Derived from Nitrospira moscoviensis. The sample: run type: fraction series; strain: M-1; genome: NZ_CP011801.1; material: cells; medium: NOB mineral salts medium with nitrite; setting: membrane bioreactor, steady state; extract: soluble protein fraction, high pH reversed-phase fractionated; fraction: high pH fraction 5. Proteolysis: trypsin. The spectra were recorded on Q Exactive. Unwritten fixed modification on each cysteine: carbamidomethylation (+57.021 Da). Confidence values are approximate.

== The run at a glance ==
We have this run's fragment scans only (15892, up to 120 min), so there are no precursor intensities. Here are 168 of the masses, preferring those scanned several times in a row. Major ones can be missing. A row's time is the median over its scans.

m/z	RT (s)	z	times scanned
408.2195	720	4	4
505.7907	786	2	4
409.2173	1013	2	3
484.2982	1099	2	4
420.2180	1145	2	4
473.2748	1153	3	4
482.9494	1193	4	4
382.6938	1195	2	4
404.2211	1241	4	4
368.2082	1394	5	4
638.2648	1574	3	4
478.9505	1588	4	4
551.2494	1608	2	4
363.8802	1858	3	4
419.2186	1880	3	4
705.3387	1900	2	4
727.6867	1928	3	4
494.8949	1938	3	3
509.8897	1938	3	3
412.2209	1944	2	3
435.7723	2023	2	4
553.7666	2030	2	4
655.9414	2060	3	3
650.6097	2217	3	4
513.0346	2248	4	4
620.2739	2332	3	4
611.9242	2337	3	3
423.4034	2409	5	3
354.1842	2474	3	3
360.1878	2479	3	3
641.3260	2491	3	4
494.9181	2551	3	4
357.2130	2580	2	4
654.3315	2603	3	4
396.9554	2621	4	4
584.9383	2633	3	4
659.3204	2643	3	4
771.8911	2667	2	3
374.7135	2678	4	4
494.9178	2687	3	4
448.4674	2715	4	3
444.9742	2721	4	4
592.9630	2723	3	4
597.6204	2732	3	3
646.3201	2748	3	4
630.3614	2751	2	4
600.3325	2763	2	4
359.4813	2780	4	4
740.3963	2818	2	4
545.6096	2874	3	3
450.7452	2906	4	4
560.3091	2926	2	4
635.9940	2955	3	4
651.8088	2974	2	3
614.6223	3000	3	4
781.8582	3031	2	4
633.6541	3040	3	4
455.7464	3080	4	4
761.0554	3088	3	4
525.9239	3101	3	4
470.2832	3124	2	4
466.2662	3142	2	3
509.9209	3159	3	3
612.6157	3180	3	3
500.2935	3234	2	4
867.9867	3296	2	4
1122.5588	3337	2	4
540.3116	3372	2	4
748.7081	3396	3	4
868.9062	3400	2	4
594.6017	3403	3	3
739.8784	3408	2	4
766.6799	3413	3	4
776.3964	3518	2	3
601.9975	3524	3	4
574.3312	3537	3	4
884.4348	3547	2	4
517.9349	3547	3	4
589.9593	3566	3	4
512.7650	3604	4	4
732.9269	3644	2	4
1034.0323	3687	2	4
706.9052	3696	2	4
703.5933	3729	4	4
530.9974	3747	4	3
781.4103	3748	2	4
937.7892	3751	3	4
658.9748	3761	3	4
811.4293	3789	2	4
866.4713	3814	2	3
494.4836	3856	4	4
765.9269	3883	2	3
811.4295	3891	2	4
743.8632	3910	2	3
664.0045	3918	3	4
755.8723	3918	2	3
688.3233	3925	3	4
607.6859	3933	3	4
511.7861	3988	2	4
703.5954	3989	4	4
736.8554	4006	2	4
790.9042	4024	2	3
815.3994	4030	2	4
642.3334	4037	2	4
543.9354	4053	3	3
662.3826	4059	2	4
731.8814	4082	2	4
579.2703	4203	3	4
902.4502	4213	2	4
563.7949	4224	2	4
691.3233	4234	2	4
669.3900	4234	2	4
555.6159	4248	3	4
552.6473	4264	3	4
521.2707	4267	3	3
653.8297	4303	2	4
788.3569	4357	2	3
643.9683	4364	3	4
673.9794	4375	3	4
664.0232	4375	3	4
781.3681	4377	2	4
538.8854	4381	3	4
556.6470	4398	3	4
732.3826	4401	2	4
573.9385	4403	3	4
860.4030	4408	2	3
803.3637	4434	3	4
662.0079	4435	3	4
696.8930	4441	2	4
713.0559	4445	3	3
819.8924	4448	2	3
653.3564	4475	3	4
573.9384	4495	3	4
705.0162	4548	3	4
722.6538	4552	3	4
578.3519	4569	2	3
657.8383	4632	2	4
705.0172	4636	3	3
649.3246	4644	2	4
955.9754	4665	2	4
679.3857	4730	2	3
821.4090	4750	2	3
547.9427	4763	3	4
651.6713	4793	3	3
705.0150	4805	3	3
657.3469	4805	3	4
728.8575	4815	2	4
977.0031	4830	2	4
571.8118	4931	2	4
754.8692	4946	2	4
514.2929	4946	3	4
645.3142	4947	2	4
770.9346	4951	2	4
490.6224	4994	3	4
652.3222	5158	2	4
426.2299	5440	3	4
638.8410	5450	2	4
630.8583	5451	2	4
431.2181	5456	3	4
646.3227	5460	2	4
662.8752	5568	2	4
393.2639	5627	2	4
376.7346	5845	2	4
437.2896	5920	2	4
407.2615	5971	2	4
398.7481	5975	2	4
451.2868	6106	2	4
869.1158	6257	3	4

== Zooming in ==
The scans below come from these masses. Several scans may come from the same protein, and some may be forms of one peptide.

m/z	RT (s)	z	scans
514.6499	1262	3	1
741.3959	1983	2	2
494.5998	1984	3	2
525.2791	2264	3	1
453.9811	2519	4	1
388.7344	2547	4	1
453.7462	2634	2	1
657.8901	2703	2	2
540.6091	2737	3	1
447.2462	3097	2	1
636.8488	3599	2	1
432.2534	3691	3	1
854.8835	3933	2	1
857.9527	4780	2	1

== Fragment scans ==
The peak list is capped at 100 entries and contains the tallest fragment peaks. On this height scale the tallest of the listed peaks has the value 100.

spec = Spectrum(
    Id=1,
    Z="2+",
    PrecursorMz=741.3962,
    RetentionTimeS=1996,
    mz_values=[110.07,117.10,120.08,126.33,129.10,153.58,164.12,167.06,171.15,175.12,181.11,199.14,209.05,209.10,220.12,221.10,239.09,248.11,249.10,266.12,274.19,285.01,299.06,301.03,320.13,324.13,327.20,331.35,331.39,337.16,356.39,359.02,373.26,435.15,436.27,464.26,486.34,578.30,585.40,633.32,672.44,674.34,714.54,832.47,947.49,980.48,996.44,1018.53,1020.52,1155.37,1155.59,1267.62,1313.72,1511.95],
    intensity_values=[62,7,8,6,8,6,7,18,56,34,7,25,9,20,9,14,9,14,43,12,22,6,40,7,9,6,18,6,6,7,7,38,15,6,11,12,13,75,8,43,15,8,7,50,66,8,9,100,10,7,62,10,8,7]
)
Assigned peaks:
| m/z | ion |
|---|---|
| 110.07 | H immonium |
| 171.15 | a2 |
| 175.12 | y1 |
| 181.11 | internal-HA-CO |
| 199.14 | b2 |
| 209.10 | internal-HA |
| 266.12 | internal-QH |
| 274.19 | y2 |
| 324.13 | internal-HAD |
| 327.20 | b3 |
| 337.16 | internal-QHA |
| 373.26 | y3 |
| 436.27 | a4 |
| 464.26 | b4 |
| 486.34 | y4 |
| 578.30 | y10 2+ |
| 585.40 | y5 |
| 633.32 | y11-H2O 2+ |
| 672.44 | y6 |
| 832.47 | y7 |
| 947.49 | y8 |
| 996.44 | b9 |
| 1018.53 | y9 |
| 1155.59 | y10 |
Candidate peptides: {"VVQHADCSVLVVR": "99%"}
Protein: Putative Universal stress protein UspA (NITMOv2_3819, A0A0K2GH77)

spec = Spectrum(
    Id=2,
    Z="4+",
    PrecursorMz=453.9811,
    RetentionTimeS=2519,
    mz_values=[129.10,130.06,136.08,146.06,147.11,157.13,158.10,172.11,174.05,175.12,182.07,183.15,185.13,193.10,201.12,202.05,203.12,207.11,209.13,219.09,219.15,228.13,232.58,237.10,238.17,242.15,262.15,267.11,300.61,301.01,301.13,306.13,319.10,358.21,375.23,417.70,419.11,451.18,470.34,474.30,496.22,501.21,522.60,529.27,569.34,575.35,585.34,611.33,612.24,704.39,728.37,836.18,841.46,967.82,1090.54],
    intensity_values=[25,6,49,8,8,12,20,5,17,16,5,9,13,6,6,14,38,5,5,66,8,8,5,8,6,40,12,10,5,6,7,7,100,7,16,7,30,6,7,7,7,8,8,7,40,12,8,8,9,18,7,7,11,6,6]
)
Assigned peaks:
| m/z | ion |
|---|---|
| 136.08 | Y immonium |
| 175.12 | y1 |
| 203.12 | a2 |
| 262.15 | y2 |
| 358.21 | y3-NH3 |
| 375.23 | y3 |
| 474.30 | y4 |
| 501.21 | internal-AYHE |
| 575.35 | y5 |
| 704.39 | y6 |
| 841.46 | y7 |
Candidate peptides: {"MVQAYHEIHETVLSR": "99%"}
Protein: D-lactate dehydrogenase (cytochrome) (NITMOv2_1866, A0A0K2GBE0)

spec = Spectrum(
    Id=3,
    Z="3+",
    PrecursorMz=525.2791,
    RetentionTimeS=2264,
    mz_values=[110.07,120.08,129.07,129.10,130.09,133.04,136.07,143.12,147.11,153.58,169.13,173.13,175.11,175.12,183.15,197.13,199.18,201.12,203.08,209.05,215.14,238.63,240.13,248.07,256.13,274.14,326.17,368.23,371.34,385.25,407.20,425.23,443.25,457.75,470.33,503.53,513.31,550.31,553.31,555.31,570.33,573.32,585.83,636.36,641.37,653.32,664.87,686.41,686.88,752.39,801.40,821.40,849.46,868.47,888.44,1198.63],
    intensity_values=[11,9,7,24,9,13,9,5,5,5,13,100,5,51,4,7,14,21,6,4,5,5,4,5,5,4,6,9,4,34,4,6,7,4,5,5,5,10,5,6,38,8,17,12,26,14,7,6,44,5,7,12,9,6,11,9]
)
Assigned peaks:
| m/z | ion |
|---|---|
| 133.04 | C(cam) immonium |
| 175.12 | y1 |
| 368.23 | y3-NH3 |
| 385.25 | y3 |
| 513.31 | y4 |
| 553.31 | y5-NH3 |
| 555.31 | b5-H2O |
| 570.33 | y5 |
| 573.32 | b5 |
| 641.37 | y6 |
| 686.41 | b6 |
| 801.40 | y7 |
| 888.44 | y8 |
| 1198.63 | y11-NH3 |
Candidate peptides: {"TKETLLSCAGQPIR": "99%"}
Protein: Lipoprotein (NITMOv2_3000, A0A0K2GEN5)

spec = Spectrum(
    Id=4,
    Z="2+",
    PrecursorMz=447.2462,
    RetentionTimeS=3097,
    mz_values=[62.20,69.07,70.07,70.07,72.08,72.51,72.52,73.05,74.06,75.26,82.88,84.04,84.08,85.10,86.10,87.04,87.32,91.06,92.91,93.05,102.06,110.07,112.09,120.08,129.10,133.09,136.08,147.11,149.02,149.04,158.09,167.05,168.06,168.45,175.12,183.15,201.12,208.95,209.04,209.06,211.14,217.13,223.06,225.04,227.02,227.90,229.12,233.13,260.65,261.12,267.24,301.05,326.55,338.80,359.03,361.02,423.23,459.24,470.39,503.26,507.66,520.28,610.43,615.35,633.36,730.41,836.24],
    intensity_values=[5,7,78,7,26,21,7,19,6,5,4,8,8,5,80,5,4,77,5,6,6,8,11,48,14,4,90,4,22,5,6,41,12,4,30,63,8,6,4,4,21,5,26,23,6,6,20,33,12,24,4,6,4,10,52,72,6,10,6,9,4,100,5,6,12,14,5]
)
Assigned peaks:
| m/z | ion |
|---|---|
| 70.07 | P immonium |
| 74.06 | T immonium |
| 86.10 | L/I immonium |
| 112.09 | R-NH3 immonium |
| 120.08 | F immonium |
| 136.08 | Y immonium |
| 158.09 | y1-NH3 |
| 175.12 | y1 |
| 183.15 | internal-PI-CO |
| 211.14 | internal-PI |
| 233.13 | a2 |
| 260.65 | y4 2+ |
| 261.12 | b2 |
| 423.23 | y3 |
| 503.26 | y4-NH3 |
| 520.28 | y4 |
| 615.35 | y5-H2O |
| 633.36 | y5 |
| 730.41 | y6 |
Candidate peptides: {"YPIPFTR": "98%"}
Protein: Amidophosphoribosyltransferase (purF, A0A0K2GAX0)

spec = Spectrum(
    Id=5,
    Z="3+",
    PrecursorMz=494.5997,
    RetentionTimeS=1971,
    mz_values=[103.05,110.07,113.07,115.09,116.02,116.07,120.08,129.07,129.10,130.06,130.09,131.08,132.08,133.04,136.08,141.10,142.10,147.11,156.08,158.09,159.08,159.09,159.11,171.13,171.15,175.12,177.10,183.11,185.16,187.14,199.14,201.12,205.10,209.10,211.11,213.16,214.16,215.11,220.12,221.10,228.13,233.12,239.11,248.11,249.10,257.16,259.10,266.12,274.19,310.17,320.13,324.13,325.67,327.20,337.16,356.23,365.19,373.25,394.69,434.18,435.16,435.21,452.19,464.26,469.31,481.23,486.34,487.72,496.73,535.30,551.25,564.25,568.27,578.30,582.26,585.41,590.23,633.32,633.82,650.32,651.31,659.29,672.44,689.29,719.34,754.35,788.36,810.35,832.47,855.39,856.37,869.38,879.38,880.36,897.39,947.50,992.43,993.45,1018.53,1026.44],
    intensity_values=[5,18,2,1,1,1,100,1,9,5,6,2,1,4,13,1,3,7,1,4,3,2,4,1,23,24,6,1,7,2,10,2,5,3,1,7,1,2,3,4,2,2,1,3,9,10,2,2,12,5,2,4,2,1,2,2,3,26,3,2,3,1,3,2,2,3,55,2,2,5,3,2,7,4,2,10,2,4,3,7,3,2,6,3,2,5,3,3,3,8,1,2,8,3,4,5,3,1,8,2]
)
Same neutral mass as scan 1, at another charge and at about the same time. The peaks in common include scan 1's y3, y4, y5, y6, y7, y8, y9 and y10 2+.
Assigned peaks:
| m/z | ion |
|---|---|
| 110.07 | H immonium |
| 133.04 | C(cam) immonium |
| 158.09 | y1-NH3 |
| 171.15 | a2 |
| 175.12 | y1 |
| 185.16 | internal-VL-CO |
| 199.14 | b2 |
| 209.10 | internal-HA |
| 213.16 | internal-VL |
| 228.13 | internal-VQ |
| 257.16 | y2-NH3 |
| 266.12 | internal-QH |
| 274.19 | y2 |
| 310.17 | b3-NH3 |
| 324.13 | internal-HAD |
| 325.67 | b6 2+ |
| 327.20 | b3 |
| 337.16 | internal-QHA |
| 356.23 | y3-NH3 |
| 365.19 | internal-VQH |
| 373.25 | y3 |
| 452.19 | internal-QHAD |
| 464.26 | b4 |
| 469.31 | y4-NH3 |
| 486.34 | y4 |
| 535.30 | b5 |
| 578.30 | y10 2+ |
| 585.41 | y5 |
| 633.32 | y11-H2O 2+ |
| 633.82 | y11-NH3 2+ |
| 650.32 | b6 |
| 672.44 | y6 |
| 810.35 | b7 |
| 832.47 | y7 |
| 869.38 | a8 |
| 879.38 | b8-H2O |
| 880.36 | b8-NH3 |
| 897.39 | b8 |
| 947.50 | y8 |
| 1018.53 | y9 |
Candidate peptides: {"VVQHADCSVLVVR": "99%"}
Protein: Putative Universal stress protein UspA (NITMOv2_3819, A0A0K2GH77)

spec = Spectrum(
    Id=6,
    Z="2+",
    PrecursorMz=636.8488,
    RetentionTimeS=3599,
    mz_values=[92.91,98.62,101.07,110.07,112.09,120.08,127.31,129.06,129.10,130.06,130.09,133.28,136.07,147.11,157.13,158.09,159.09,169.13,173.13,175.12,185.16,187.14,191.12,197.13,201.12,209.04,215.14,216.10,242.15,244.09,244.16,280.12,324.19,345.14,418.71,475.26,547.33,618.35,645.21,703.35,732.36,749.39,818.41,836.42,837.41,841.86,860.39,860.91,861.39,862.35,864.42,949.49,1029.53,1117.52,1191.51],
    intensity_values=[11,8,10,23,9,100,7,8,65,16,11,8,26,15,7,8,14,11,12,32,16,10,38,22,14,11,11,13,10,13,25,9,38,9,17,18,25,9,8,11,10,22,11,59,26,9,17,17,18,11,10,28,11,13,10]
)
Assigned peaks:
| m/z | ion |
|---|---|
| 101.07 | Q immonium |
| 112.09 | R-NH3 immonium |
| 120.08 | F immonium |
| 129.10 | y1-H2O |
| 130.09 | y1-NH3 |
| 147.11 | y1 |
| 173.13 | internal-LS-CO |
| 197.13 | a2 |
| 201.12 | internal-LS |
| 244.16 | y2 |
| 324.19 | b3 |
| 418.71 | y7 2+ |
| 475.26 | y8 2+ |
| 547.33 | y4 |
| 732.36 | y6-NH3 |
| 749.39 | y6 |
| 818.41 | y7-H2O |
| 836.42 | y7 |
| 949.49 | y8 |
| 1029.53 | b9 |
Candidate peptides: {"[-17.0265]-QIVLSSDRFPK": "99%"}
Protein: Chromosomal replication initiator protein DnaA (dnaA, A0A0K2G696)

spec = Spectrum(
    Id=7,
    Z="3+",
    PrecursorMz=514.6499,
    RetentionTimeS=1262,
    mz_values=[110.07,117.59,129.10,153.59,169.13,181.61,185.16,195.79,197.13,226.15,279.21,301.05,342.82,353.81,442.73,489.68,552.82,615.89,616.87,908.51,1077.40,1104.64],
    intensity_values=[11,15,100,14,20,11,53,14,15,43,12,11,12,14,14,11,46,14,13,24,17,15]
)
Assigned peaks:
| m/z | ion |
|---|---|
| 129.10 | y1-H2O |
| 185.16 | a2 |
| 552.82 | y11 2+ |
| 616.87 | y12 2+ |
| 908.51 | y9 |
| 1104.64 | y11 |
Candidate peptides: {"IVPKPVEAPKPAPAK": "60%"}
Protein: TonB protein (NITMOv2_3698, A0A0K2GGK2), if the peptide is right

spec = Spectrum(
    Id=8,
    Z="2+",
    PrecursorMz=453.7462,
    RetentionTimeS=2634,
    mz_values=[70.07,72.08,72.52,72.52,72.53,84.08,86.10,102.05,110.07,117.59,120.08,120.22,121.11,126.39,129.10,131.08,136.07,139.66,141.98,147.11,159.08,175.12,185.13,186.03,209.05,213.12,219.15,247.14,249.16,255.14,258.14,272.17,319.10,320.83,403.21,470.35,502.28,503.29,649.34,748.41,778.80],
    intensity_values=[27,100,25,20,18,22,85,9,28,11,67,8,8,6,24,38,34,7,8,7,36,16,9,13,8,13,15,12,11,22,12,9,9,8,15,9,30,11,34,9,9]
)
Assigned peaks:
| m/z | ion |
|---|---|
| 70.07 | P immonium |
| 72.08 | V immonium |
| 120.08 | F immonium |
| 131.08 | a2 |
| 159.08 | b2 |
| 175.12 | y1 |
| 219.15 | internal-VF-CO |
| 247.14 | internal-VF |
| 255.14 | y2-NH3 |
| 258.14 | b3 |
| 272.17 | y2 |
| 403.21 | y3 |
| 502.28 | y4 |
| 649.34 | y5 |
| 748.41 | y6 |
Candidate peptides: {"SAVFVMPR": "99%"}
Protein: Acyloxyacyl hydrolase (NITMOv2_0088, A0A0K2G6P9)

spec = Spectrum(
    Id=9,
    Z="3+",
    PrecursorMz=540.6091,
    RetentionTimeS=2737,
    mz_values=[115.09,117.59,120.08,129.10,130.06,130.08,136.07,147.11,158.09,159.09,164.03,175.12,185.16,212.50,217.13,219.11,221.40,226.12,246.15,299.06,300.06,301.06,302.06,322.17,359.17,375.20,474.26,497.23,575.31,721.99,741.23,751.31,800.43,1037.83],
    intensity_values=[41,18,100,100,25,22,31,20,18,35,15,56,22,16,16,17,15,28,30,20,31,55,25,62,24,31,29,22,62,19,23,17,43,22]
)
Assigned peaks:
| m/z | ion |
|---|---|
| 120.08 | F immonium |
| 158.09 | y1-NH3 |
| 175.12 | y1 |
| 246.15 | y2 |
| 359.17 | internal-PFN |
| 375.20 | y3 |
| 474.26 | y4 |
| 575.31 | y5 |
| 800.43 | y7 |
Candidate peptides: {"GKPFNFEPQTVEAR": "90%"}
Protein: Rhamnogalacturonan lyase domain-containing protein (NITMOv2_3659, A0A0K2GGI4)

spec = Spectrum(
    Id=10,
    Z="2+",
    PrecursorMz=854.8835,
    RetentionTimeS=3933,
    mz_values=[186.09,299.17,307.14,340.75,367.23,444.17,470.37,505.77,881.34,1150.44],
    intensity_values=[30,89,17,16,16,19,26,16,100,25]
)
Assigned peaks:
| m/z | ion |
|---|---|
| 186.09 | b2 |
| 299.17 | b3 |
| 307.14 | y2 |
| 444.17 | internal-PSSGD |
| 881.34 | y8 |
| 1150.44 | y11 |
Candidate peptides: {"QGLLFGPDPSSGDMCK": "90%"}
Protein: D-lactate dehydrogenase (cytochrome) (NITMOv2_1866, A0A0K2GBE0)

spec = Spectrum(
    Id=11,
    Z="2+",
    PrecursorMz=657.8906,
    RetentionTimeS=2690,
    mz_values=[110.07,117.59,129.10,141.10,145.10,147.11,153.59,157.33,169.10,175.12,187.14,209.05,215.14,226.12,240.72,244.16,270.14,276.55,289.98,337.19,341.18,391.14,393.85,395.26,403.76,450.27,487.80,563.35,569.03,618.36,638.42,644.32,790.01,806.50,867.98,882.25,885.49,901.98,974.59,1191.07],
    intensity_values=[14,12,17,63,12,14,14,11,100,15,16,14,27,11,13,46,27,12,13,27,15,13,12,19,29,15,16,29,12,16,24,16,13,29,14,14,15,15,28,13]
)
Assigned peaks:
| m/z | ion |
|---|---|
| 129.10 | y1-H2O |
| 145.10 | a2 |
| 147.11 | y1 |
| 244.16 | y2 |
| 270.14 | b3 |
| 337.19 | internal-APAP |
| 341.18 | b4 |
| 395.26 | internal-PALI |
| 403.76 | y8 2+ |
| 450.27 | internal-PAPAL |
| 487.80 | y10 2+ |
| 563.35 | internal-PAPALI |
| 638.42 | y6 |
| 806.50 | y8 |
| 974.59 | y10 |
Candidate peptides: {"TAPAPAPAPALIPK": "90%"}
Protein: TonB protein (NITMOv2_3698, A0A0K2GGK2)

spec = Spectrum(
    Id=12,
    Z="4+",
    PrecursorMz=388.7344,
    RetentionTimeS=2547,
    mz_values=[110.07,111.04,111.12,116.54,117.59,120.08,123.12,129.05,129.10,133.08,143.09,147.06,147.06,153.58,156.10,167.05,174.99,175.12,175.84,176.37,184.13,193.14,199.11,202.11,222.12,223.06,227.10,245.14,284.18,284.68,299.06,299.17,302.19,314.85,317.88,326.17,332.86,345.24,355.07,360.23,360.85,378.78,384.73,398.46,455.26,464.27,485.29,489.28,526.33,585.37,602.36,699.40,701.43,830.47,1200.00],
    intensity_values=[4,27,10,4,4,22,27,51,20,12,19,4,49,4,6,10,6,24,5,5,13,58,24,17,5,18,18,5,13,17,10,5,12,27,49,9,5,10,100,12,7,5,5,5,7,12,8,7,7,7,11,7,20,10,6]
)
Assigned peaks:
| m/z | ion |
|---|---|
| 175.12 | y1 |
| 245.14 | y4 2+ |
| 360.23 | y3 |
| 455.26 | y8-H2O 2+ |
| 464.27 | y8 2+ |
| 489.28 | y4 |
| 526.33 | b5 |
| 602.36 | y5 |
| 701.43 | y6 |
| 830.47 | y7 |
Candidate peptides: {"VKLNAVPEVLEGKR": "90%"}
Protein: Amidophosphoribosyltransferase (purF, A0A0K2GAX0)

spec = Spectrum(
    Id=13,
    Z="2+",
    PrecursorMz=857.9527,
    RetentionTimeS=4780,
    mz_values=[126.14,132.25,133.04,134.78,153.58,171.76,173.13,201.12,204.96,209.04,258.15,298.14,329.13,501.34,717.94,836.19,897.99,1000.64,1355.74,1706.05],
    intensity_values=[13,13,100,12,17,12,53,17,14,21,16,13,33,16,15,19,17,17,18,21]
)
Assigned peaks:
| m/z | ion |
|---|---|
| 133.04 | C(cam) immonium |
| 173.13 | a2 |
| 201.12 | b2 |
| 258.15 | y2-NH3 |
| 329.13 | internal-CPA |
| 501.34 | y4 |
Candidate peptides: {"TVCPAGVDVSDLILQK": "60%"}
Protein: D-lactate dehydrogenase (cytochrome) (NITMOv2_1866, A0A0K2GBE0), if the peptide is right

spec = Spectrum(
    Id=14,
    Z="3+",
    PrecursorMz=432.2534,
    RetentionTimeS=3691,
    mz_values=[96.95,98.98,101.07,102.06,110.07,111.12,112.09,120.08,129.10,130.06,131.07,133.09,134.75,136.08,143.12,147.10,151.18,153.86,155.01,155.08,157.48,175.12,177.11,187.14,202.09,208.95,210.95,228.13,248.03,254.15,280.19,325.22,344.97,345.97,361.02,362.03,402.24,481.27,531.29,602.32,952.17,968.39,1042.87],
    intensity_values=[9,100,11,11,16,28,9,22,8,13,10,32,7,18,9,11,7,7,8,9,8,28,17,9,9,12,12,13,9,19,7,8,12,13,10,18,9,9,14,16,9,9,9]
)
Assigned peaks:
| m/z | ion |
|---|---|
| 101.07 | Q immonium |
| 102.06 | E immonium |
| 112.09 | R-NH3 immonium |
| 175.12 | y1 |
| 228.13 | b2 |
| 402.24 | y3 |
| 481.27 | b5 |
| 531.29 | y4 |
| 602.32 | y5 |
Candidate peptides: {"VQPGVVLAELNR": "90%"}
Protein: D-lactate dehydrogenase (cytochrome) (NITMOv2_1866, A0A0K2GBE0)

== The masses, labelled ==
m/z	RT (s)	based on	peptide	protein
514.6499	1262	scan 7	IVPKPVEAPKPAPAK (uncertain)	TonB protein (A0A0K2GGK2), if the peptide is right
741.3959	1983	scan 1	VVQHADCSVLVVR	Putative Universal stress protein UspA (A0A0K2GH77)
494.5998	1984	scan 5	VVQHADCSVLVVR	Putative Universal stress protein UspA (A0A0K2GH77)
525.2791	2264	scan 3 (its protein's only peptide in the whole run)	TKETLLSCAGQPIR	Lipoprotein (A0A0K2GEN5) (rests on one peptide)
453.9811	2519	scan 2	MVQAYHEIHETVLSR	D-lactate dehydrogenase (cytochrome) (A0A0K2GBE0)
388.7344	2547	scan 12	VKLNAVPEVLEGKR	purF
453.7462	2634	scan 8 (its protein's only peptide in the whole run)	SAVFVMPR	Acyloxyacyl hydrolase (A0A0K2G6P9) (rests on one peptide)
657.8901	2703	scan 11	TAPAPAPAPALIPK	TonB protein (A0A0K2GGK2)
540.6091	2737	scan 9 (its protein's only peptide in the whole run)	GKPFNFEPQTVEAR	Rhamnogalacturonan lyase domain-containing protein (A0A0K2GGI4) (rests on one peptide)
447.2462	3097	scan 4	YPIPFTR	purF
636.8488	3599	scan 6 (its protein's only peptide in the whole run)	[-17.0265]-QIVLSSDRFPK	dnaA (rests on one peptide)
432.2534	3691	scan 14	VQPGVVLAELNR	D-lactate dehydrogenase (cytochrome) (A0A0K2GBE0)
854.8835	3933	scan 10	QGLLFGPDPSSGDMCK	D-lactate dehydrogenase (cytochrome) (A0A0K2GBE0)
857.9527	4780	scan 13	TVCPAGVDVSDLILQK (uncertain)	D-lactate dehydrogenase (cytochrome) (A0A0K2GBE0), if the peptide is right

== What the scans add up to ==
- Scans 2, 10 and 14: 3 peptides of D-lactate dehydrogenase (cytochrome) (NITMOv2_1866, A0A0K2GBE0). These scans cover residues 133-144, 149-164 and 474-488 of its 965 residues. Scan 13 may belong here too.
- Scans 4 and 12: 2 peptides of Amidophosphoribosyltransferase (purF, A0A0K2GAX0). These scans cover residues 343-356 and 457-463 of its 476 residues.